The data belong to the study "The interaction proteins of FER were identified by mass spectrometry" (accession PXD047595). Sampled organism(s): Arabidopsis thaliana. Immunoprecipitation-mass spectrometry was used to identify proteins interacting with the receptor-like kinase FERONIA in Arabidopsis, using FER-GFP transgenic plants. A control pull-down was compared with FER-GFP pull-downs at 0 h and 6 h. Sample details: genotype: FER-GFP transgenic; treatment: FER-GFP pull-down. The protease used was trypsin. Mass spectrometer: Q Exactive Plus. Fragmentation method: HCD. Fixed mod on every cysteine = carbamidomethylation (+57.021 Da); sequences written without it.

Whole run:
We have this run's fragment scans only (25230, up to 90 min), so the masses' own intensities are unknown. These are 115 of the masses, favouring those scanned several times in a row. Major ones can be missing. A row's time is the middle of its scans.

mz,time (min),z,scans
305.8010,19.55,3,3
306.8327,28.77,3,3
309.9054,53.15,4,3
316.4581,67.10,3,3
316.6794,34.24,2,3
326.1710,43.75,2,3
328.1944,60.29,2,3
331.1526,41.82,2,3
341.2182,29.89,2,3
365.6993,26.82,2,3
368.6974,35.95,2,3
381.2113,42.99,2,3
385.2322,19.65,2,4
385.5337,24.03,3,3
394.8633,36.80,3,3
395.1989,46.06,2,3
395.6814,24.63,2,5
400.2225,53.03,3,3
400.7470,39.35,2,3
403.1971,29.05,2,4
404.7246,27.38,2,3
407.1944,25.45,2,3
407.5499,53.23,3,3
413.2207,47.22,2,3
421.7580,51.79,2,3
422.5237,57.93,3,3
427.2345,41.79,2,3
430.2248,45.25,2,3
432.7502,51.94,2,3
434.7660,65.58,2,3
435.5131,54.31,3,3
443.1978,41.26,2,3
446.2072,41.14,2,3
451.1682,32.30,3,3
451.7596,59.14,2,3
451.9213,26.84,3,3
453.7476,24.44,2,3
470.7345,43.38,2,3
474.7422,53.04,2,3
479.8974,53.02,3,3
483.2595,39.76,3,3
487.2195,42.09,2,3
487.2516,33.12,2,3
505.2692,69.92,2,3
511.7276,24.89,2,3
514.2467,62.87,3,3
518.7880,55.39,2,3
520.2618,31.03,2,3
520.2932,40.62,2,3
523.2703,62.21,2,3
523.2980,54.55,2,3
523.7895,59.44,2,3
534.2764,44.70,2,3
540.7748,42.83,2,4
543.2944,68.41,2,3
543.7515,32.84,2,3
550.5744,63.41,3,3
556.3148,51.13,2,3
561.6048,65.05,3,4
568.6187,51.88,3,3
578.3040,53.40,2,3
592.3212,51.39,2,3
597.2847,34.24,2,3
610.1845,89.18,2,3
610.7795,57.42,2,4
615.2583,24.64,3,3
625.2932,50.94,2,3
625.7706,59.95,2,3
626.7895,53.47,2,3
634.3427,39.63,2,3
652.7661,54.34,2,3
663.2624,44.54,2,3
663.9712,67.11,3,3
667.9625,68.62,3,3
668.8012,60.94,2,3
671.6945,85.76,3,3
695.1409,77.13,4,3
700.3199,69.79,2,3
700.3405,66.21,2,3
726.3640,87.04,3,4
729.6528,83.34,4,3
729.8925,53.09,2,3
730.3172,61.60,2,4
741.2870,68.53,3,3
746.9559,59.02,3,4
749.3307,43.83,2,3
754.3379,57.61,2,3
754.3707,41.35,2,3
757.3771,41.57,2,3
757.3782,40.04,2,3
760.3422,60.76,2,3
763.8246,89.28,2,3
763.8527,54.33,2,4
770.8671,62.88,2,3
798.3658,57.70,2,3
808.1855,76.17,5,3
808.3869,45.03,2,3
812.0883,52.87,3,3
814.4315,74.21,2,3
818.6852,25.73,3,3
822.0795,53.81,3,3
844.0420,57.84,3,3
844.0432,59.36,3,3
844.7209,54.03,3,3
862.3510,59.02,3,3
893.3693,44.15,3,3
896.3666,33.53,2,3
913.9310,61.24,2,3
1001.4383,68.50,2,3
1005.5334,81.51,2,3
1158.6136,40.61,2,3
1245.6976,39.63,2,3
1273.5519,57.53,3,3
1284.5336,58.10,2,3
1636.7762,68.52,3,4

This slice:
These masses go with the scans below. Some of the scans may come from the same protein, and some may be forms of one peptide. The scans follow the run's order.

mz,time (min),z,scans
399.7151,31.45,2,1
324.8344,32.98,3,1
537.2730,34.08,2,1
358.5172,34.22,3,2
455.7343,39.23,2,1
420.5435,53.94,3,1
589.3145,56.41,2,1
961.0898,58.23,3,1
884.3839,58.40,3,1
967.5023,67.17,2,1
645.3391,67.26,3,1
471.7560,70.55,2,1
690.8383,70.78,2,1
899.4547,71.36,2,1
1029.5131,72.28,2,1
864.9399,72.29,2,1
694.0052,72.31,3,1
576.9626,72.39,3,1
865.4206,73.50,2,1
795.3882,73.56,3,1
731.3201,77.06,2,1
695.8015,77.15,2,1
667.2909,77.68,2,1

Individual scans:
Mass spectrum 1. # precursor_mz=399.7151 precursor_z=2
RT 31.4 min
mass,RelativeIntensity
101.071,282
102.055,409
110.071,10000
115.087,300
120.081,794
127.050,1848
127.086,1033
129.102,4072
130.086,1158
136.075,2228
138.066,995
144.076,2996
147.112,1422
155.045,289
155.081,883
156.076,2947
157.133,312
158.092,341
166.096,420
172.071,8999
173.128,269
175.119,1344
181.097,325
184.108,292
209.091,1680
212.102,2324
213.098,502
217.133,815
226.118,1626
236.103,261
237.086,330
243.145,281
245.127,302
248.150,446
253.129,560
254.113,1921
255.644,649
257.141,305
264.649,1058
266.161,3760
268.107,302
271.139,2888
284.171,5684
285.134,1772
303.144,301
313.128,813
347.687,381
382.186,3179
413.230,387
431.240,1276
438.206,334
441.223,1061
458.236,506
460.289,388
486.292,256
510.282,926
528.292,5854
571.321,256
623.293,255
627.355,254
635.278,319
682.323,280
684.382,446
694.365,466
Identified fragments: 147.112 -> y1 +K, 284.171 -> y2 +H, 431.240 -> y3 +F, 528.292 -> y4 +P, 264.649 -> y4++, 627.355 -> y5 +V, 684.382 -> y6 +G, 172.071 -> b2 +NG, 271.139 -> b3 +V, 129.102 -> y1-H2O, 130.086 -> y1-NH3, 266.161 -> y2-H2O, 413.230 -> y3-H2O, 510.282 -> y4-H2O, 155.045 -> b2-NH3, 253.129 -> b3-H2O, 254.113 -> b3-NH3, 144.076 -> a2, 243.145 -> a3, 217.133 -> internal PF-CO, 245.127 -> internal PF, 257.141 -> internal FH-CO, 285.134 -> internal FH, 382.186 -> internal PFH, 110.071 -> imm. H, 120.081 -> imm. F
Likeliest peptide: NGVPFHK, probability 0.99
Protein: Receptor-like protein kinase FERONIA (FER, Q9SCZ4)

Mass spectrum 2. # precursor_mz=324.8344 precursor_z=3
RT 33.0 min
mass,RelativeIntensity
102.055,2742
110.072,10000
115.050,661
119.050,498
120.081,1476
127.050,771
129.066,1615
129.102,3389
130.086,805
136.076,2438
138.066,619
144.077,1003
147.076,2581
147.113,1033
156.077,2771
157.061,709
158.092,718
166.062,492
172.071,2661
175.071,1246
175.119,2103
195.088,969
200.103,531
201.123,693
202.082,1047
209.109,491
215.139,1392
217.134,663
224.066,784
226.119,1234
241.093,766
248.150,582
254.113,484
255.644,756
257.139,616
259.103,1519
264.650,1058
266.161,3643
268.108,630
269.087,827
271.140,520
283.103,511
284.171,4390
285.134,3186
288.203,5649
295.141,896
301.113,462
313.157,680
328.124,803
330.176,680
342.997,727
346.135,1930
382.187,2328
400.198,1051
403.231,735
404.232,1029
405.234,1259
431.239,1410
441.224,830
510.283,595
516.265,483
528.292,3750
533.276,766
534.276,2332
Against scan 1, the neutral mass is about 174.07 Da heavier. Shared peaks include that scan's y1, y2, y3, y4 and y4++. Moved by the same mass: scan 1's b2 to 346.135 (b4 here).
Identified fragments: 147.113 -> y1 +K, 284.171 -> y2 +H, 431.239 -> y3 +F, 528.292 -> y4 +P, 264.650 -> y4++, 175.071 -> b2 +SS, 346.135 -> b4 +NG, 129.102 -> y1-H2O, 130.086 -> y1-NH3, 266.161 -> y2-H2O, 510.283 -> y4-H2O, 157.061 -> b2-H2O, 328.124 -> b4-H2O, 147.076 -> a2, 241.093 -> internal SNG-H2O, 259.103 -> internal SNG, 271.140 -> internal NGV, 382.187 -> internal PFH, 110.072 -> imm. H, 120.081 -> imm. F
Likeliest peptide: SSNGVPFHK, probability 0.99
Protein: Receptor-like protein kinase FERONIA (FER, Q9SCZ4)

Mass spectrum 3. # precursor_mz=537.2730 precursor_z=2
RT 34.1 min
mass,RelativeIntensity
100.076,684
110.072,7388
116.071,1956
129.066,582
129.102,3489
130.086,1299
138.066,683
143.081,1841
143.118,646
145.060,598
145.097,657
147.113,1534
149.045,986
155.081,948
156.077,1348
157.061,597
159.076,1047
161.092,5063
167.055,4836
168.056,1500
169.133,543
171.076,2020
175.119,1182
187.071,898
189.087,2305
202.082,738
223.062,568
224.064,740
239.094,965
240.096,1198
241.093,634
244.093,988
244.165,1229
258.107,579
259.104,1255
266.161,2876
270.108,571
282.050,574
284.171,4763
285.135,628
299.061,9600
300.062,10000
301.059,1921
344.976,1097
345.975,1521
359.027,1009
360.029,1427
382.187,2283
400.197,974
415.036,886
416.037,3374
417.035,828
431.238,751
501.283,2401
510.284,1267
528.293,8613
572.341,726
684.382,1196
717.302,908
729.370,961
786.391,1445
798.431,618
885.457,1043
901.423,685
Against scan 2, the neutral mass is about 101.05 Da heavier. The peaks in common include scan 2's y1, y2, y3 and y4.
Identified fragments: 147.113 -> y1 +K, 284.171 -> y2 +H, 431.238 -> y3 +F, 528.293 -> y4 +P, 684.382 -> y6 +GV, 798.431 -> y7 +N, 885.457 -> y8 +S, 189.087 -> b2 +TS, 129.102 -> y1-H2O, 130.086 -> y1-NH3, 266.161 -> y2-H2O, 510.284 -> y4-H2O, 171.076 -> b2-H2O, 258.107 -> b3-H2O, 161.092 -> a2, 241.093 -> internal SNG-H2O, 259.104 -> internal SNG, 382.187 -> internal PFH, 110.072 -> imm. H
Likeliest peptide: TSSNGVPFHK, probability 0.99
Protein: Receptor-like protein kinase FERONIA (FER, Q9SCZ4)

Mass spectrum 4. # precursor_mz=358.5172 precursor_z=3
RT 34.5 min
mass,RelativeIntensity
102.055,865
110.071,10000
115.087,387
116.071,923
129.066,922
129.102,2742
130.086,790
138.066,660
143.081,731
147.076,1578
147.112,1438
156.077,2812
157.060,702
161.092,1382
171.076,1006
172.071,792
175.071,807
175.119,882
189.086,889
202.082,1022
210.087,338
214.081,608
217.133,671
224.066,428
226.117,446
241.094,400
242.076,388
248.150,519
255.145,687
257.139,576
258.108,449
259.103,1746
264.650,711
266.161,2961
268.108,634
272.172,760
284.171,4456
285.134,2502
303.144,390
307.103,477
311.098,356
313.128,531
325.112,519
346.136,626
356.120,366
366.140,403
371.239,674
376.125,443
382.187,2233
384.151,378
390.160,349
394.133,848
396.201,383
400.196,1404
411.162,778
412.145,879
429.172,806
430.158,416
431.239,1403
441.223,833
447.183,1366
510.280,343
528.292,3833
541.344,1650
The same neutral mass as scan 3, at another charge and at about the same time. The peaks in common include that scan's b2, y1, y2, y3 and y4.
Identified fragments: 147.112 -> y1 +K, 284.171 -> y2 +H, 431.239 -> y3 +F, 528.292 -> y4 +P, 264.650 -> y4++, 189.086 -> b2 +TS, 390.160 -> b4 +SN, 447.183 -> b5 +G, 129.102 -> y1-H2O, 130.086 -> y1-NH3, 266.161 -> y2-H2O, 510.280 -> y4-H2O, 171.076 -> b2-H2O, 258.108 -> b3-H2O, 429.172 -> b5-H2O, 430.158 -> b5-NH3, 161.092 -> a2, 241.094 -> internal SNG-H2O, 259.103 -> internal SNG, 346.136 -> internal SSNG, 382.187 -> internal PFH, 110.071 -> imm. H
Likeliest peptide: TSSNGVPFHK, probability 0.99
Protein: Receptor-like protein kinase FERONIA (FER, Q9SCZ4)

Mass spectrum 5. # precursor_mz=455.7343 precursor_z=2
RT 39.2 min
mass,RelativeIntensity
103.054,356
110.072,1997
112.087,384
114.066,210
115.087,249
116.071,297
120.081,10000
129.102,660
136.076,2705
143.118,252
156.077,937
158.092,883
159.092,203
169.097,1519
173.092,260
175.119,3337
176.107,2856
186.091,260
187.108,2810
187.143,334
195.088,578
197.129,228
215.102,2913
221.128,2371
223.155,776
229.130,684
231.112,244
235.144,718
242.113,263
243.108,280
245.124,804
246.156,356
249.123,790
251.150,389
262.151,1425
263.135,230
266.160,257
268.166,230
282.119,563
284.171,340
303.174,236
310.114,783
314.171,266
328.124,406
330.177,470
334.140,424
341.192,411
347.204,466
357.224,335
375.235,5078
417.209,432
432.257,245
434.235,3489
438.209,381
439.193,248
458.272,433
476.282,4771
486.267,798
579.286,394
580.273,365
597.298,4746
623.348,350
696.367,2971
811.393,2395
Identified fragments: 175.119 -> y1 +R, 246.156 -> y2 +A, 347.204 -> y3 +T, 434.235 -> y4 +S, 597.298 -> y5 +Y, 696.367 -> y6 +V, 811.393 -> y7 +D, 215.102 -> b2 +VD, 314.171 -> b3 +V, 158.092 -> y1-NH3, 229.130 -> y2-NH3, 330.177 -> y3-NH3, 417.209 -> y4-NH3, 579.286 -> y5-H2O, 580.273 -> y5-NH3, 187.108 -> a2, 112.087 -> imm. R-NH3, 136.076 -> imm. Y
Likeliest peptide: VDVYSTAR, probability 0.99
Protein: Receptor-like protein kinase FERONIA (FER, Q9SCZ4)

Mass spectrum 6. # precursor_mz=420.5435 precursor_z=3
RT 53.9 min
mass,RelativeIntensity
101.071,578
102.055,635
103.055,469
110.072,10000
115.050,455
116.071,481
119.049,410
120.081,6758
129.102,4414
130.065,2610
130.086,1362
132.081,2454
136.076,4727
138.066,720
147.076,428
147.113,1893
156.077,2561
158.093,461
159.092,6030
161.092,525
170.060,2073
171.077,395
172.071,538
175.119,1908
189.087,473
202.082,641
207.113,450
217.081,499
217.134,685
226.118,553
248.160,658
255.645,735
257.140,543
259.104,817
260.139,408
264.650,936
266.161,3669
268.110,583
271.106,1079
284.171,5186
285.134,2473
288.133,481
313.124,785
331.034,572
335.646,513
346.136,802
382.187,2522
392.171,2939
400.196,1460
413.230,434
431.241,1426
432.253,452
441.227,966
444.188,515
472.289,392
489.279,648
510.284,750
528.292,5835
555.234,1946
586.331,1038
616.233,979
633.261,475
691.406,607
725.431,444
Relative to scan 3, the neutral mass is about 186.08 Da heavier. Recurring here: that scan's y1, y2, y3 and y4.
Identified fragments: 147.113 -> y1 +K, 284.171 -> y2 +H, 431.241 -> y3 +F, 528.292 -> y4 +P, 264.650 -> y4++, 288.133 -> b2 +WT, 633.261 -> b6, 129.102 -> y1-H2O, 130.086 -> y1-NH3, 266.161 -> y2-H2O, 413.230 -> y3-H2O, 510.284 -> y4-H2O, 444.188 -> b4-H2O, 616.233 -> b6-NH3, 260.139 -> a2, 161.092 -> internal TS-CO, 171.077 -> internal TS-H2O, 172.071 -> internal NG, 189.087 -> internal TS, 202.082 -> internal SN, 257.140 -> internal FH-CO, 259.104 -> internal SNG, 285.134 -> internal FH, 346.136 -> internal SSNG, 382.187 -> internal PFH, 110.072 -> imm. H, 120.081 -> imm. F, 159.092 -> imm. W
Likeliest peptide: WTSSNGVPFHK, probability 0.99
Protein: Receptor-like protein kinase FERONIA (FER, Q9SCZ4)

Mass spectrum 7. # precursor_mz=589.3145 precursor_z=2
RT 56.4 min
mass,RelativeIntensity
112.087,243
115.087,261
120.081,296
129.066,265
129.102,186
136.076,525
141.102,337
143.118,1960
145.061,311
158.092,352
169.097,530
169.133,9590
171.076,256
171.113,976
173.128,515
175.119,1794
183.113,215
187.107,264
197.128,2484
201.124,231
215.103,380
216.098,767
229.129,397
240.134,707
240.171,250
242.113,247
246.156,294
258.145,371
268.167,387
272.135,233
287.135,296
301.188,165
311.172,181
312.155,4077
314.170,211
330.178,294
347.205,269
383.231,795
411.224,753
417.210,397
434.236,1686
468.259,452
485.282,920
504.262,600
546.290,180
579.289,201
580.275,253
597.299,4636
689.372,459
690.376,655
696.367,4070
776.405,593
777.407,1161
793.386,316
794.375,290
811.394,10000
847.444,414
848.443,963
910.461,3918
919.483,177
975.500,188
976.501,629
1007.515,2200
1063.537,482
Against scan 5, this peptide measures about 267.16 Da heavier. Shared peaks include that scan's y1, y2, y3, y4, y5, y6 and y7.
Identified fragments: 175.119 -> y1 +R, 246.156 -> y2 +A, 347.205 -> y3 +T, 434.236 -> y4 +S, 597.299 -> y5 +Y, 696.367 -> y6 +V, 811.394 -> y7 +D, 910.461 -> y8 +V, 1007.515 -> y9 +P, 504.262 -> y9++, 171.113 -> b2 +VA, 268.167 -> b3 +P, 158.092 -> y1-NH3, 229.129 -> y2-NH3, 330.178 -> y3-NH3, 417.210 -> y4-NH3, 579.289 -> y5-H2O, 580.275 -> y5-NH3, 793.386 -> y7-H2O, 794.375 -> y7-NH3, 143.118 -> a2, 240.171 -> a3, 141.102 -> internal AP-CO, 169.097 -> internal AP, 169.133 -> internal PV-CO, 187.107 -> internal VD-CO, 197.128 -> internal PV, 215.103 -> internal VD, 312.155 -> internal PVD, 314.170 -> internal VDV, 411.224 -> internal PVDV, 112.087 -> imm. R-NH3, 136.076 -> imm. Y
Likeliest peptide: VAPVDVYSTAR, probability 0.99
Protein: Receptor-like protein kinase FERONIA (FER, Q9SCZ4)

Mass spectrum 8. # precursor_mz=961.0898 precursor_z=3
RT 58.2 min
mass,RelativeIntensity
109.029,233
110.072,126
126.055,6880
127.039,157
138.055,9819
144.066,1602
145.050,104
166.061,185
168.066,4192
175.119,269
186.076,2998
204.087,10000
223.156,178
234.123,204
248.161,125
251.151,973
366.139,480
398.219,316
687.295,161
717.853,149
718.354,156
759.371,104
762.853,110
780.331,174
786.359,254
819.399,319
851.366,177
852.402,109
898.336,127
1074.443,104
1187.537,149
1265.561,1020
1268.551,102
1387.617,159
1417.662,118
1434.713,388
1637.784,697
Identified fragments: 248.161 -> y2 +TK, 251.151 -> b2 +LH, 398.219 -> b3 +F, 687.295 -> b5 +CE, 786.359 -> b6 +V, 223.156 -> a2, 138.055 -> HexNAc fragment oxonium, 144.066 -> HexNAc fragment oxonium, 168.066 -> HexNAc-2H2O oxonium, 186.076 -> HexNAc-H2O oxonium, 204.087 -> HexNAc oxonium, 366.139 -> HexHexNAc oxonium, 717.853 -> Y0++, 819.399 -> Y1++, 1434.713 -> Y0, 1637.784 -> Y1, 110.072 -> imm. H, 718.354 -> Y0++ isotope
Likeliest peptide: LHFCEVSSNITK with an N-glycan of about 1445 Da, composition not settled, taking the precursor as the M+2 isotope peak, probability 0.90
Protein: Receptor-like protein kinase FERONIA (FER, Q9SCZ4)

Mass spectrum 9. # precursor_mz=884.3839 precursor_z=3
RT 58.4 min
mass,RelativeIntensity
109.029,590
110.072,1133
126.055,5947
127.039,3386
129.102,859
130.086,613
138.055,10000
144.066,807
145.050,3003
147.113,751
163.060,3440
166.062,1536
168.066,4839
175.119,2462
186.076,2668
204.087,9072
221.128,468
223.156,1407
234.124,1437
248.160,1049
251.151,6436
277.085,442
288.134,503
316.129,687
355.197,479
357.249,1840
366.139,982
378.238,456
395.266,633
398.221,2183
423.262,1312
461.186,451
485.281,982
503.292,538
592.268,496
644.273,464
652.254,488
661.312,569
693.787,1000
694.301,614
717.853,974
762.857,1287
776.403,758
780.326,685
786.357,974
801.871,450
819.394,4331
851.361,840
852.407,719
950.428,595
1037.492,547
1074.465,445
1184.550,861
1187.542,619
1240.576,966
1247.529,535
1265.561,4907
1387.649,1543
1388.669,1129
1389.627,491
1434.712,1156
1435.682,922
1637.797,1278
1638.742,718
Identified fragments: 147.113 -> y1 +K, 248.160 -> y2 +T, 1037.492 -> y9, 1184.550 -> y10 +F, 661.312 -> y11++ +H, 251.151 -> b2 +LH, 398.221 -> b3 +F, 786.357 -> b6 +CEV, 1074.465 -> b9 +SSN, 1187.542 -> b10 +I, 129.102 -> y1-H2O, 130.086 -> y1-NH3, 223.156 -> a2, 138.055 -> HexNAc fragment oxonium, 144.066 -> HexNAc fragment oxonium, 168.066 -> HexNAc-2H2O oxonium, 186.076 -> HexNAc-H2O oxonium, 204.087 -> HexNAc oxonium, 366.139 -> HexHexNAc oxonium, 717.853 -> Y0++, 819.394 -> Y1++, 1434.712 -> Y0, 1637.797 -> Y1, 110.072 -> imm. H
Likeliest peptide: LHFCEVSSN(HexNAc2Hex5)ITK, probability 0.90
Protein: Receptor-like protein kinase FERONIA (FER, Q9SCZ4)

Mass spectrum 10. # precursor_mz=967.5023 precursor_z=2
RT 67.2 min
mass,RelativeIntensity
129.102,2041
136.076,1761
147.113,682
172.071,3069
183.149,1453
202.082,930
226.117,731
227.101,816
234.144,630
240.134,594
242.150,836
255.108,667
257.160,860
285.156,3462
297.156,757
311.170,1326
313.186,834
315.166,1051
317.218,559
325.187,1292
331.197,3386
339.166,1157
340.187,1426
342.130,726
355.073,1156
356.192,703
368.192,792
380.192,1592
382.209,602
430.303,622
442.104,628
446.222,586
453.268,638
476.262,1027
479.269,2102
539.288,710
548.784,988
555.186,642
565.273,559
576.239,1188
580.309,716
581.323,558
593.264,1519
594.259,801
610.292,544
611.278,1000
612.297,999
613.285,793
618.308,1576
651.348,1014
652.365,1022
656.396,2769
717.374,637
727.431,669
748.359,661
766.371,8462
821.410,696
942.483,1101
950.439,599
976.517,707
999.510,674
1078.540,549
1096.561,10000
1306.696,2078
Identified fragments: 147.113 -> y1 +K, 234.144 -> y2 +S, 331.197 -> y3 +P, 446.222 -> y4 +D, 618.308 -> y6 +TA, 717.374 -> y7 +V, 942.483 -> y9 +PQ, 999.510 -> y10 +G, 1096.561 -> y11 +P, 548.784 -> y11++, 1306.696 -> y13 +PI, 172.071 -> b2 +GN, 285.156 -> b3 +L, 356.192 -> b4 +A, 129.102 -> y1-H2O, 313.186 -> y3-H2O, 339.166 -> b4-NH3, 610.292 -> b7-H2O, 611.278 -> b7-NH3, 821.410 -> b9-NH3, 257.160 -> a3, 226.117 -> internal PQ, 242.150 -> internal LAG, 325.187 -> internal NPI, 380.192 -> internal PGPQ, 382.209 -> internal GPQV, 580.309 -> internal PGPQVT, 612.297 -> internal PQVTAD
Likeliest peptide: GNLAGTNPIPGPQVTADPSK, probability 0.99
Protein: Receptor-like protein kinase FERONIA (FER, Q9SCZ4)

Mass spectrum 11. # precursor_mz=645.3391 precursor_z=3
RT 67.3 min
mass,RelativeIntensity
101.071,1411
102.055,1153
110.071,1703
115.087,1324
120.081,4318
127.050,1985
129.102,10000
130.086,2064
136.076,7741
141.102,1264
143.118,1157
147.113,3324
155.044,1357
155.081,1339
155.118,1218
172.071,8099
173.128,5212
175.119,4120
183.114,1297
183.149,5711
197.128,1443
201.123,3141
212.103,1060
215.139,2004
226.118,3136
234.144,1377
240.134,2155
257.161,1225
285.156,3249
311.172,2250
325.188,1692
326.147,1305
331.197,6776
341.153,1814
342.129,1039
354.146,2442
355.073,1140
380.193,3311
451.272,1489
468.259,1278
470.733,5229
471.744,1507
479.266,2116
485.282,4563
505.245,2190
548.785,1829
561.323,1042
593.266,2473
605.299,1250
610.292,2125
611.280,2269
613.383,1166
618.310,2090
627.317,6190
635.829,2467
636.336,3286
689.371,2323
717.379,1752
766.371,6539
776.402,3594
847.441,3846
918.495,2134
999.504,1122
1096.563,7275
The same neutral mass as scan 10, in a different charge state and at about the same time. The peaks in common include that scan's y1, y2, y3, y6, y7, y10, y11 and y11++.
Identified fragments: 147.113 -> y1 +K, 234.144 -> y2 +S, 331.197 -> y3 +P, 618.310 -> y6 +TAD, 717.379 -> y7 +V, 471.744 -> y9++ +PQ, 999.504 -> y10 +G, 1096.563 -> y11 +P, 548.785 -> y11++, 172.071 -> b2 +GN, 285.156 -> b3 +L, 129.102 -> y1-H2O, 130.086 -> y1-NH3, 155.044 -> b2-NH3, 610.292 -> b7-H2O, 611.280 -> b7-NH3, 257.161 -> a3, 325.188 -> internal NPI, 380.193 -> internal PGPQ, 101.071 -> imm. Q
Likeliest peptide: GNLAGTNPIPGPQVTADPSK, probability 0.99
Protein: Receptor-like protein kinase FERONIA (FER, Q9SCZ4)

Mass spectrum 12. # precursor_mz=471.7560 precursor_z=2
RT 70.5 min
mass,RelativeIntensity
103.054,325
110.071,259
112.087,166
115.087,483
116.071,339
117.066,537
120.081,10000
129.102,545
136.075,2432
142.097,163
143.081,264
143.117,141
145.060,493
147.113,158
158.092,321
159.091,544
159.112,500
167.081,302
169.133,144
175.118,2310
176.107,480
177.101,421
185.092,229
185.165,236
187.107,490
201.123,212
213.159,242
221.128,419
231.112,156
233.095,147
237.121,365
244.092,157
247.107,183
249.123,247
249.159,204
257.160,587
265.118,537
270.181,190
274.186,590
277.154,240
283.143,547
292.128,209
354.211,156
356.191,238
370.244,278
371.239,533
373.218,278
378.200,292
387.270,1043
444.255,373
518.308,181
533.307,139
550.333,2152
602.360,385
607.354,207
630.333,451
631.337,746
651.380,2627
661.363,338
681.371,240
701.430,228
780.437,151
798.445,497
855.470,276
Identified fragments: 175.118 -> y1 +R, 274.186 -> y2 +V, 387.270 -> y3 +L, 550.333 -> y4 +Y, 651.380 -> y5 +T, 798.445 -> y6 +F, 855.470 -> y7 +G, 145.060 -> b2 +SG, 292.128 -> b3 +F, 158.092 -> y1-NH3, 257.160 -> y2-NH3, 370.244 -> y3-NH3, 533.307 -> y4-NH3, 780.437 -> y6-H2O, 117.066 -> a2, 185.165 -> internal LV-CO, 213.159 -> internal LV, 221.128 -> internal FT-CO, 231.112 -> internal FT-H2O, 237.121 -> internal TY-CO, 247.107 -> internal TY-H2O, 249.123 -> internal FT, 249.159 -> internal YL-CO, 265.118 -> internal TY, 277.154 -> internal YL, 378.200 -> internal TYL, 112.087 -> imm. R-NH3, 120.081 -> imm. F, 136.075 -> imm. Y
Likeliest peptide: SGFTYLVR, probability 0.99
Protein: Receptor-like protein kinase FERONIA (FER, Q9SCZ4)

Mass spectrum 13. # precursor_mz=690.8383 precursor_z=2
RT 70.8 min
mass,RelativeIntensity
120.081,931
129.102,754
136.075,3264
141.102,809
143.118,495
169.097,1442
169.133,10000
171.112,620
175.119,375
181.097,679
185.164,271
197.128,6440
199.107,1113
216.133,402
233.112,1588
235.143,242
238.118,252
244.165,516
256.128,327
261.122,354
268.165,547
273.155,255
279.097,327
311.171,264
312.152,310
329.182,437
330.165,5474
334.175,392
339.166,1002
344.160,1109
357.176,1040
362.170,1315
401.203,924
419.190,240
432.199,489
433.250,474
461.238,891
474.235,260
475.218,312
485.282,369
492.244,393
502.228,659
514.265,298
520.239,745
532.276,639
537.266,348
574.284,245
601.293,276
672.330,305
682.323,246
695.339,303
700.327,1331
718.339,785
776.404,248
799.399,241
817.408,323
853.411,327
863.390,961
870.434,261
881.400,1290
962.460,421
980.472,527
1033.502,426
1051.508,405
Identified fragments: 233.112 -> y2 +VD, 330.165 -> y3 +P, 401.203 -> y4 +A, 261.122 -> b2 +YP, 362.170 -> b3 +T, 419.190 -> b4 +G, 520.239 -> b5 +T, 718.339 -> b7 +PT, 881.400 -> b8 +Y, 980.472 -> b9 +V, 1051.508 -> b10 +A, 312.152 -> y3-H2O, 344.160 -> b3-H2O, 502.228 -> b5-H2O, 700.327 -> b7-H2O, 863.390 -> b8-H2O, 962.460 -> b9-H2O, 1033.502 -> b10-H2O, 334.175 -> a3, 492.244 -> a5, 853.411 -> a8, 682.323 -> precursor-NH3++, 238.118 -> internal PTG-H2O, 256.128 -> internal PTG, 268.165 -> internal VAP, 357.176 -> internal PTGT, 461.238 -> internal PTYV, 532.276 -> internal PTYVA, 136.075 -> imm. Y
Likeliest peptide: YPTGTPTYVAPVD, probability 0.99
Protein: Receptor-like protein kinase FERONIA (FER, Q9SCZ4)

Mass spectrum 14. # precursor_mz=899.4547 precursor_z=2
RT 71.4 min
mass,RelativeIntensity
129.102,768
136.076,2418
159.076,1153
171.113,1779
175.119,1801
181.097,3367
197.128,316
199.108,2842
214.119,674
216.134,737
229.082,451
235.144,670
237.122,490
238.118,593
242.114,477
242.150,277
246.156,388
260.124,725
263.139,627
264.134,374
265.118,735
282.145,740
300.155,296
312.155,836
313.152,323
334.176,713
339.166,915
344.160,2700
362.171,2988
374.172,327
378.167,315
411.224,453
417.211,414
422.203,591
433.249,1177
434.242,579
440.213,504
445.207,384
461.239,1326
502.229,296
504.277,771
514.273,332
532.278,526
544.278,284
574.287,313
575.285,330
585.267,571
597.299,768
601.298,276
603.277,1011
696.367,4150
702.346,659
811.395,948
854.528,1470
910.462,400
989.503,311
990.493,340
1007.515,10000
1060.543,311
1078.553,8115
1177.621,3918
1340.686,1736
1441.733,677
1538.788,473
Relative to scan 7, this peptide measures about 620.28 Da heavier. The peaks in common include that scan's y1, y2, y5, y6, y7, y8 and y9.
Identified fragments: 175.119 -> y1 +R, 246.156 -> y2 +A, 597.299 -> y5 +YST, 696.367 -> y6 +V, 811.395 -> y7 +D, 910.462 -> y8 +V, 1007.515 -> y9 +P, 1078.553 -> y10 +A, 1177.621 -> y11 +V, 1340.686 -> y12 +Y, 1441.733 -> y13 +T, 1538.788 -> y14 +P, 159.076 -> b2 +TG, 260.124 -> b3 +T, 417.211 -> y4-NH3, 989.503 -> y9-H2O, 990.493 -> y9-NH3, 1060.543 -> y10-H2O, 242.114 -> b3-H2O, 339.166 -> b4-H2O, 440.213 -> b5-H2O, 603.277 -> b6-H2O, 702.346 -> b7-H2O, 171.113 -> internal VA, 181.097 -> internal TP-H2O, 197.128 -> internal PV, 199.108 -> internal TP, 235.144 -> internal YV-CO, 237.122 -> internal TY-CO, 263.139 -> internal YV, 265.118 -> internal TY, 282.145 -> internal TPT-H2O, 300.155 -> internal TPT, 312.155 -> internal PVD, 334.176 -> internal YVA, 344.160 -> internal PTY-H2O, 362.171 -> internal PTY, 378.167 -> internal DVY, 411.224 -> internal PVDV, 461.239 -> internal PTYV, 532.278 -> internal PTYVA, 574.287 -> internal PVDVY, 136.076 -> imm. Y
Likeliest peptide: TGTPTYVAPVDVYSTAR, probability 0.99
Protein: Receptor-like protein kinase FERONIA (FER, Q9SCZ4)

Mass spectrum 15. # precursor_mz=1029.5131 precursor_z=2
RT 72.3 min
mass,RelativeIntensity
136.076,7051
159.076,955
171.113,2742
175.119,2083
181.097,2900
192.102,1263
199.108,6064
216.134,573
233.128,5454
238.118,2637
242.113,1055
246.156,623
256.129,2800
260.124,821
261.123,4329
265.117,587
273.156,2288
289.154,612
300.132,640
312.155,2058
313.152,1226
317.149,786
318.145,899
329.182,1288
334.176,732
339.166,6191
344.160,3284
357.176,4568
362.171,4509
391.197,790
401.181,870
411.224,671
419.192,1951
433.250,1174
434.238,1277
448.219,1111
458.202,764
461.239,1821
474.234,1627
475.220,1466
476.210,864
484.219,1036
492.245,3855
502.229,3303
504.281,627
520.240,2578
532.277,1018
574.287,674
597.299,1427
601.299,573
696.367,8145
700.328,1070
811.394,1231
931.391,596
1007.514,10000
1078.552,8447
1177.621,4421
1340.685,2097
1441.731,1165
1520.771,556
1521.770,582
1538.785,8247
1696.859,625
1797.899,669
Relative to scan 14, the neutral mass is about 260.12 Da heavier. Shared peaks include scan 14's y6, y7, y9, y10, y11, y12, y13 and y14. Moved by the same mass: that scan's b2 to 419.192 (b4 here), b3 to 520.240 (b5 here).
Identified fragments: 175.119 -> y1 +R, 246.156 -> y2 +A, 434.238 -> y4 +ST, 597.299 -> y5 +Y, 696.367 -> y6 +V, 811.394 -> y7 +D, 1007.514 -> y9 +PV, 1078.552 -> y10 +A, 1177.621 -> y11 +V, 1340.685 -> y12 +Y, 1441.731 -> y13 +T, 1538.785 -> y14 +P, 1696.859 -> y16 +GT, 1797.899 -> y17 +T, 261.123 -> b2 +YP, 362.171 -> b3 +T, 419.192 -> b4 +G, 520.240 -> b5 +T, 1520.771 -> y14-H2O, 1521.770 -> y14-NH3, 344.160 -> b3-H2O, 401.181 -> b4-H2O, 502.229 -> b5-H2O, 700.328 -> b7-H2O, 233.128 -> a2, 334.176 -> a3, 391.197 -> a4, 492.245 -> a5, 159.076 -> internal TG, 171.113 -> internal VA, 181.097 -> internal PT-H2O, 199.108 -> internal PT, 238.118 -> internal PTG-H2O, 242.113 -> internal TGT-H2O, 256.129 -> internal PTG, 260.124 -> internal TGT, 265.117 -> internal TY, 312.155 -> internal PVD, 357.176 -> internal PTGT, 411.224 -> internal PVDV, 461.239 -> internal PTYV, 532.277 -> internal PTYVA, 574.287 -> internal PVDVY, 136.076 -> imm. Y
Likeliest peptide: YPTGTPTYVAPVDVYSTAR, probability 0.99
Protein: Receptor-like protein kinase FERONIA (FER, Q9SCZ4)

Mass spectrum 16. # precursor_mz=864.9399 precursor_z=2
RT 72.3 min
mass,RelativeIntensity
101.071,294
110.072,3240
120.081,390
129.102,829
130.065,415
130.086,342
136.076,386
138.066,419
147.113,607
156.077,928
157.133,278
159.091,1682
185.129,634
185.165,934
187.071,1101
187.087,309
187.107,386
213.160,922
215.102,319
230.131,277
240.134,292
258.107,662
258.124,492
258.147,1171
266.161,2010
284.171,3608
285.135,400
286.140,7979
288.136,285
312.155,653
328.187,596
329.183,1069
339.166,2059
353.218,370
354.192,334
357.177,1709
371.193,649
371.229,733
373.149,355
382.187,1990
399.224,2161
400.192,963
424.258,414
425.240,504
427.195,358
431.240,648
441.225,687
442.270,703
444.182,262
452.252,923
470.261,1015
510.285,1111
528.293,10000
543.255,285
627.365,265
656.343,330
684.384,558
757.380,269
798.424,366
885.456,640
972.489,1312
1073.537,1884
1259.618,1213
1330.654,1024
Against scan 6, the neutral mass is about 469.26 Da heavier. The peaks in common include scan 6's y1, y2, y3 and y4.
Identified fragments: 147.113 -> y1 +K, 284.171 -> y2 +H, 431.240 -> y3 +F, 528.293 -> y4 +P, 627.365 -> y5 +V, 684.384 -> y6 +G, 798.424 -> y7 +N, 885.456 -> y8 +S, 972.489 -> y9 +S, 1073.537 -> y10 +T, 1259.618 -> y11 +W, 1330.654 -> y12 +A, 187.071 -> b2 +AD, 286.140 -> b3 +V, 399.224 -> b4 +I, 470.261 -> b5 +A, 656.343 -> b6 +W, 129.102 -> y1-H2O, 130.086 -> y1-NH3, 266.161 -> y2-H2O, 510.285 -> y4-H2O, 452.252 -> b5-H2O, 258.147 -> a3, 371.229 -> a4, 157.133 -> internal IA-CO, 185.129 -> internal IA, 185.165 -> internal VI-CO, 187.107 -> internal DV-CO, 213.160 -> internal VI, 215.102 -> internal DV, 230.131 -> internal AW-CO, 258.124 -> internal AW, 285.135 -> internal FH, 288.136 -> internal WT, 328.187 -> internal DVI, 382.187 -> internal PFH, 110.072 -> imm. H, 120.081 -> imm. F, 159.091 -> imm. W
Likeliest peptide: ADVIAWTSSNGVPFHK, probability 0.99
Protein: Receptor-like protein kinase FERONIA (FER, Q9SCZ4)

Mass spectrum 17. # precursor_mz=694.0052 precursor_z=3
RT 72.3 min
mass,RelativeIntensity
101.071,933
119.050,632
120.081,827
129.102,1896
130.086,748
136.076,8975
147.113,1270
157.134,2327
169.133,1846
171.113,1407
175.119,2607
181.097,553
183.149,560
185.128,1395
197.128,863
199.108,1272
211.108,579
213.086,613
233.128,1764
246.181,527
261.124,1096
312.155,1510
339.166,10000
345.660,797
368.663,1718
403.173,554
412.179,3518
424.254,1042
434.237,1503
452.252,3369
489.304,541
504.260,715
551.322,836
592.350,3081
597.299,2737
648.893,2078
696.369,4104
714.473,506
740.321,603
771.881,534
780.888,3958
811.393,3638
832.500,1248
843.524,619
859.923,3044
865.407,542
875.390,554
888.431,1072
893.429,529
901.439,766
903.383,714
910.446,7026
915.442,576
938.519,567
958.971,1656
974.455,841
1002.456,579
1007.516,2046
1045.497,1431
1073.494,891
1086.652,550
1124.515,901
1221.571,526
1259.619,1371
Identified fragments: nothing assigned
Likeliest peptide: not identified

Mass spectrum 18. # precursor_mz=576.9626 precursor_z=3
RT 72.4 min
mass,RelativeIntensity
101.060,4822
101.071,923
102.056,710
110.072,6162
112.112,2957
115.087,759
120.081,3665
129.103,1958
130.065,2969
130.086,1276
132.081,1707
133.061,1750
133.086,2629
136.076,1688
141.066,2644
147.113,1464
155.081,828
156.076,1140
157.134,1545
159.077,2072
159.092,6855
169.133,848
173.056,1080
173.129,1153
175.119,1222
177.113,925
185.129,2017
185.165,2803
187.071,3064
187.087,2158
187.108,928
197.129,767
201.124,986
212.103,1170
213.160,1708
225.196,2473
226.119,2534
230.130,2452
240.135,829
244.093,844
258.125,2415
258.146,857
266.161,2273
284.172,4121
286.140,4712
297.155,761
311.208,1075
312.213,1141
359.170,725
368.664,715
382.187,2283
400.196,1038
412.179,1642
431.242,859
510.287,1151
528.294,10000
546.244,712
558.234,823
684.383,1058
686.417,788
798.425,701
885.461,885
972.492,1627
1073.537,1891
Same neutral mass as scan 16, in a different charge state and at about the same time. Recurring here: scan 16's y2, y3, y4, y6, y7, y8, y9 and y10.
Identified fragments: 147.113 -> y1 +K, 284.172 -> y2 +H, 431.242 -> y3 +F, 528.294 -> y4 +P, 684.383 -> y6 +GV, 798.425 -> y7 +N, 885.461 -> y8 +S, 972.492 -> y9 +S, 1073.537 -> y10 +T, 187.071 -> b2 +AD, 286.140 -> b3 +V, 129.103 -> y1-H2O, 130.086 -> y1-NH3, 266.161 -> y2-H2O, 159.077 -> a2, 258.146 -> a3, 157.134 -> internal IA-CO, 169.133 -> internal VP-CO, 185.129 -> internal IA, 185.165 -> internal VI-CO, 197.129 -> internal VP, 213.160 -> internal VI, 230.130 -> internal AW-CO, 258.125 -> internal AW, 359.170 -> internal AWT, 382.187 -> internal PFH, 110.072 -> imm. H, 120.081 -> imm. F, 159.092 -> imm. W
Likeliest peptide: ADVIAWTSSNGVPFHK, probability 0.99
Protein: Receptor-like protein kinase FERONIA (FER, Q9SCZ4)

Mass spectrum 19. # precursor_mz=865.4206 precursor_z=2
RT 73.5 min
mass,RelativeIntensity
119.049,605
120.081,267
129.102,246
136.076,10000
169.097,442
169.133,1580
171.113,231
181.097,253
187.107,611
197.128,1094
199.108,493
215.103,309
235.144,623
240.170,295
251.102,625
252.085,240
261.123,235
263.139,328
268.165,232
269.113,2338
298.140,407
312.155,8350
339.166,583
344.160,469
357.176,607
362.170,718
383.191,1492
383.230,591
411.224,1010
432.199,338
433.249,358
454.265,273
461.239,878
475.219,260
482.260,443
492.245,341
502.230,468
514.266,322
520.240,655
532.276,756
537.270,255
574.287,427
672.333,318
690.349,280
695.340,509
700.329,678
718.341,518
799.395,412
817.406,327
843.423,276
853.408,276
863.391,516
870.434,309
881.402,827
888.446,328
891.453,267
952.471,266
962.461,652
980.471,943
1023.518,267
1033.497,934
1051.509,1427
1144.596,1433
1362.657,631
Against scan 15, the neutral mass is about 328.18 Da lighter. The peaks in common include that scan's b2, b3 and b5. Shifted by that mass: scan 15's y5 to 269.113 (y2 here).
Identified fragments: 269.113 -> y2 +YS, 261.123 -> b2 +YP, 362.170 -> b3 +T, 520.240 -> b5 +GT, 718.341 -> b7 +PT, 881.402 -> b8 +Y, 980.471 -> b9 +V, 1051.509 -> b10 +A, 1362.657 -> b13 +PVD, 251.102 -> y2-H2O, 344.160 -> b3-H2O, 502.230 -> b5-H2O, 700.329 -> b7-H2O, 863.391 -> b8-H2O, 962.461 -> b9-H2O, 1033.497 -> b10-H2O, 492.245 -> a5, 690.349 -> a7, 853.408 -> a8, 952.471 -> a9, 1023.518 -> a10, 169.097 -> internal AP, 169.133 -> internal PV-CO, 171.113 -> internal VA, 181.097 -> internal PT-H2O, 187.107 -> internal VD-CO, 197.128 -> internal PV, 199.108 -> internal PT, 215.103 -> internal VD, 235.144 -> internal YV-CO, 263.139 -> internal YV, 268.165 -> internal VAP, 312.155 -> internal PVD, 357.176 -> internal PTGT, 383.191 -> internal APVD, 411.224 -> internal PVDV, 461.239 -> internal PTYV, 532.276 -> internal PTYVA, 574.287 -> internal PVDVY, 136.076 -> imm. Y
Likeliest peptide: YPTGTPTYVAPVDVYS, probability 0.99
Protein: Receptor-like protein kinase FERONIA (FER, Q9SCZ4)

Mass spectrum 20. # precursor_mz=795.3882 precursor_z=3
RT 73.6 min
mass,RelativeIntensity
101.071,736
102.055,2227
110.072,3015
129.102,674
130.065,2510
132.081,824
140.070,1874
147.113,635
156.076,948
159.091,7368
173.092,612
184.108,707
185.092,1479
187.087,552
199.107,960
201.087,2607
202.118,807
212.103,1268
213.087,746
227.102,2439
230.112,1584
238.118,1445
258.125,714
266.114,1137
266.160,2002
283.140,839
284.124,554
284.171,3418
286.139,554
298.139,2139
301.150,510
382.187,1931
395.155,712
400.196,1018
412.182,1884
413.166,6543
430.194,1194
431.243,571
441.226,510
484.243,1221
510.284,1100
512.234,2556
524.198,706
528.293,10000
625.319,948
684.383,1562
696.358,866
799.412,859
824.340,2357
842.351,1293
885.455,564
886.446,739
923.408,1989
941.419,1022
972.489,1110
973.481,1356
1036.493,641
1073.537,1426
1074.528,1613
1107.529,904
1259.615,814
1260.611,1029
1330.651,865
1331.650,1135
Relative to scan 18, this peptide measures about 655.28 Da heavier. Recurring here: scan 18's y1, y2, y3, y4, y6, y8, y9 and y10. Moved by the same mass: scan 18's b2 to 842.351 (b8 here), b3 to 941.419 (b9 here).
Identified fragments: 147.113 -> y1 +K, 284.171 -> y2 +H, 431.243 -> y3 +F, 528.293 -> y4 +P, 684.383 -> y6 +GV, 885.455 -> y8 +SN, 972.489 -> y9 +S, 1073.537 -> y10 +T, 1259.615 -> y11 +W, 1330.651 -> y12 +A, 230.112 -> b2 +QT, 301.150 -> b3 +A, 430.194 -> b4 +E, 842.351 -> b8, 941.419 -> b9 +V, 129.102 -> y1-H2O, 266.160 -> y2-H2O, 510.284 -> y4-H2O, 212.103 -> b2-H2O, 213.087 -> b2-NH3, 283.140 -> b3-H2O, 284.124 -> b3-NH3, 412.182 -> b4-H2O, 413.166 -> b4-NH3, 824.340 -> b8-H2O, 923.408 -> b9-H2O, 1036.493 -> b10-H2O, 1107.529 -> b11-H2O, 101.071 -> a1, 202.118 -> a2, 173.092 -> internal TA, 199.107 -> internal EP-CO, 201.087 -> internal AE, 227.102 -> internal EP, 258.125 -> internal AW, 286.139 -> internal ADV, 298.139 -> internal AEP, 382.187 -> internal PFH, 512.234 -> internal PEADV, 625.319 -> internal PEADVI, 102.055 -> imm. E, 110.072 -> imm. H, 159.091 -> imm. W, 1260.611 -> y11 isotope, 1331.650 -> y12 isotope
Likeliest peptide: QTAEPEADVIAWTSSNGVPFHK, probability 0.99
Protein: Receptor-like protein kinase FERONIA (FER, Q9SCZ4)

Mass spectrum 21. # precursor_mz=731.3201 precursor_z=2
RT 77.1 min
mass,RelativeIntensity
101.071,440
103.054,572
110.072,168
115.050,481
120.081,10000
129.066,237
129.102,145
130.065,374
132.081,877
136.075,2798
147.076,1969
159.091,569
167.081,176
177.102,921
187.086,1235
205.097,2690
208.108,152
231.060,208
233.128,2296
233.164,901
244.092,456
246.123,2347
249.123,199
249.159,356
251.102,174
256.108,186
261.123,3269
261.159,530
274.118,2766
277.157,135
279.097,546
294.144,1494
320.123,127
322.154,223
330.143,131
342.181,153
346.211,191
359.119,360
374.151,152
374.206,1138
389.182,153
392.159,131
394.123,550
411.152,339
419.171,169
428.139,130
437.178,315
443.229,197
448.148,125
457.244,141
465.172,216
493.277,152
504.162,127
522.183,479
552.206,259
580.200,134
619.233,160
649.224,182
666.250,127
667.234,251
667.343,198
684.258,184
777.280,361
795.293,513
Identified fragments: 147.076 -> y2 +GA, 294.144 -> y3 +F, 667.343 -> y6 +PYI, 274.118 -> b2 +SW, 437.178 -> b3 +Y, 552.206 -> b4 +D, 667.234 -> b5 +D, 795.293 -> b6 +Q, 129.066 -> y2-H2O, 256.108 -> b2-H2O, 419.171 -> b3-H2O, 649.224 -> b5-H2O, 777.280 -> b6-H2O, 246.123 -> a2, 177.102 -> internal FG-CO, 205.097 -> internal FG, 231.060 -> internal DD, 233.128 -> internal PY-CO, 233.164 -> internal IF-CO, 244.092 -> internal DQ, 251.102 -> internal YD-CO, 261.123 -> internal PY, 261.159 -> internal IF, 279.097 -> internal YD, 359.119 -> internal DDQ, 374.206 -> internal PYI, 389.182 -> internal QPY, 394.123 -> internal YDD, 465.172 -> internal WYD, 522.183 -> internal YDDQ, 580.200 -> internal WYDD, 101.071 -> imm. Q, 120.081 -> imm. F, 136.075 -> imm. Y, 159.091 -> imm. W
Likeliest peptide: SWYDDQPYIFGA, probability 0.50; alternatively SWYDDQPYLFGA, probability 0.50
Leucine and isoleucine cannot be told apart here.
Protein: Receptor-like protein kinase FERONIA (FER, Q9SCZ4)

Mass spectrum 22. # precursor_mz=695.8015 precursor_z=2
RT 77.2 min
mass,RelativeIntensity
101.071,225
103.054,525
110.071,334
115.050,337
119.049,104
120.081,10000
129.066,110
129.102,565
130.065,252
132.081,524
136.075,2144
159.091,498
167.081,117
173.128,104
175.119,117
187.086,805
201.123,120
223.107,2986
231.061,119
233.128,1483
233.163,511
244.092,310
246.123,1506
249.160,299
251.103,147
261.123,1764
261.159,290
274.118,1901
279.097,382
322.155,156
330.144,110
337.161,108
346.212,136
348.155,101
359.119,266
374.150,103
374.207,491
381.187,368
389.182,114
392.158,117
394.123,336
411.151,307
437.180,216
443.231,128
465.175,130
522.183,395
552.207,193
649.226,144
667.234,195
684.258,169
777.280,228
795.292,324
Identified fragments: 223.107 -> y2 +FG, 274.118 -> b2 +SW, 437.180 -> b3 +Y, 552.207 -> b4 +D, 667.234 -> b5 +D, 795.292 -> b6 +Q, 649.226 -> b5-H2O, 777.280 -> b6-H2O, 246.123 -> a2, 231.061 -> internal DD, 233.128 -> internal PY-CO, 233.163 -> internal IF-CO, 244.092 -> internal DQ, 251.103 -> internal YD-CO, 261.123 -> internal PY, 261.159 -> internal IF, 279.097 -> internal YD, 359.119 -> internal DDQ, 374.207 -> internal PYI, 389.182 -> internal QPY, 394.123 -> internal YDD, 465.175 -> internal WYD, 522.183 -> internal YDDQ, 101.071 -> imm. Q, 120.081 -> imm. F, 136.075 -> imm. Y, 159.091 -> imm. W
Likeliest peptide: SWYDDQPYIFG, probability 0.50; alternatively SWYDDQPYLFG, probability 0.50
Leucine and isoleucine cannot be told apart here.
Protein: Receptor-like protein kinase FERONIA (FER, Q9SCZ4)

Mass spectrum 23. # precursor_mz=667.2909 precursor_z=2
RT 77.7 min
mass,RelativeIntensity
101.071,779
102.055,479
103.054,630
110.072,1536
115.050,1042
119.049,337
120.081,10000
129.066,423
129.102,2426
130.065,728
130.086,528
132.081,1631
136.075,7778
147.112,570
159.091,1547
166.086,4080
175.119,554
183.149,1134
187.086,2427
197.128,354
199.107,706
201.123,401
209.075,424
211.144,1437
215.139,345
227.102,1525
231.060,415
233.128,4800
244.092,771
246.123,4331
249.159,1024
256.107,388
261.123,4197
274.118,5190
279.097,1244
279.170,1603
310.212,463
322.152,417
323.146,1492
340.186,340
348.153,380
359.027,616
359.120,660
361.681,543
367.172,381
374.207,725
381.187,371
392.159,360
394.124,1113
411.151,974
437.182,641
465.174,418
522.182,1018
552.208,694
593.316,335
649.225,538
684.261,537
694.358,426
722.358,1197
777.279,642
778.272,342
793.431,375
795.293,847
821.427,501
Identified fragments: 166.086 -> y1 +F, 279.170 -> y2 +I, 274.118 -> b2 +SW, 437.182 -> b3 +Y, 552.208 -> b4 +D, 795.293 -> b6 +DQ, 256.107 -> b2-H2O, 649.225 -> b5-H2O, 777.279 -> b6-H2O, 778.272 -> b6-NH3, 246.123 -> a2, 231.060 -> internal DD, 233.128 -> internal PY-CO, 244.092 -> internal DQ, 261.123 -> internal PY, 279.097 -> internal YD, 359.120 -> internal DDQ, 374.207 -> internal PYI, 394.124 -> internal YDD, 465.174 -> internal WYD, 522.182 -> internal YDDQ, 101.071 -> imm. Q, 120.081 -> imm. F, 136.075 -> imm. Y, 159.091 -> imm. W
Likeliest peptide: SWYDDQPYIF, probability 0.50; alternatively SWYDDQPYLF, probability 0.50
Leucine and isoleucine cannot be told apart here.
Protein: Receptor-like protein kinase FERONIA (FER, Q9SCZ4)

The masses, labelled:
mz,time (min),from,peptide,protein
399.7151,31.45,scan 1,NGVPFHK,FER
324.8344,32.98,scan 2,SSNGVPFHK,FER
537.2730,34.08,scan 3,TSSNGVPFHK,FER
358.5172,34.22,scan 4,TSSNGVPFHK,FER
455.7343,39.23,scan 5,VDVYSTAR,FER
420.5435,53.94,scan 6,WTSSNGVPFHK,FER
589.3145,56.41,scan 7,VAPVDVYSTAR,FER
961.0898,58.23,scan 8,"LHFCEVSSNITK carrying about 1445 Da of N-glycan of unsettled composition, taking the precursor as the M+2 isotope peak",FER
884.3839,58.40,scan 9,LHFCEVSSN(HexNAc2Hex5)ITK,FER
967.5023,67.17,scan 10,GNLAGTNPIPGPQVTADPSK,FER
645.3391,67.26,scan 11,GNLAGTNPIPGPQVTADPSK,FER
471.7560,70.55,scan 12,SGFTYLVR,FER
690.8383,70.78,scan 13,YPTGTPTYVAPVD,FER
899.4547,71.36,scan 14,TGTPTYVAPVDVYSTAR,FER
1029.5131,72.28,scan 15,YPTGTPTYVAPVDVYSTAR,FER
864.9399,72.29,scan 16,ADVIAWTSSNGVPFHK,FER
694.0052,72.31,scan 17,unknown,-
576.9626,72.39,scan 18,ADVIAWTSSNGVPFHK,FER
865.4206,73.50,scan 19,YPTGTPTYVAPVDVYS,FER
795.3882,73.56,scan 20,QTAEPEADVIAWTSSNGVPFHK,FER
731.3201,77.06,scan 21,SWYDDQPYIFGA (I or L uncertain),FER
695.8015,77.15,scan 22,SWYDDQPYIFG (I or L uncertain),FER
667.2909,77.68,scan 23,SWYDDQPYIF (I or L uncertain),FER

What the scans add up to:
- Scans 1, 2, 3, 4, 5, 6, 7, 8, 9, 10, 11, 12, 13, 14, 15, 16, 18, 19, 20, 21, 22 and 23: 18 peptides of Receptor-like protein kinase FERONIA (FER, Q9SCZ4). These scans cover residues 247-258, 274-292, 314-333, 346-367 and 414-433 of its 895 residues.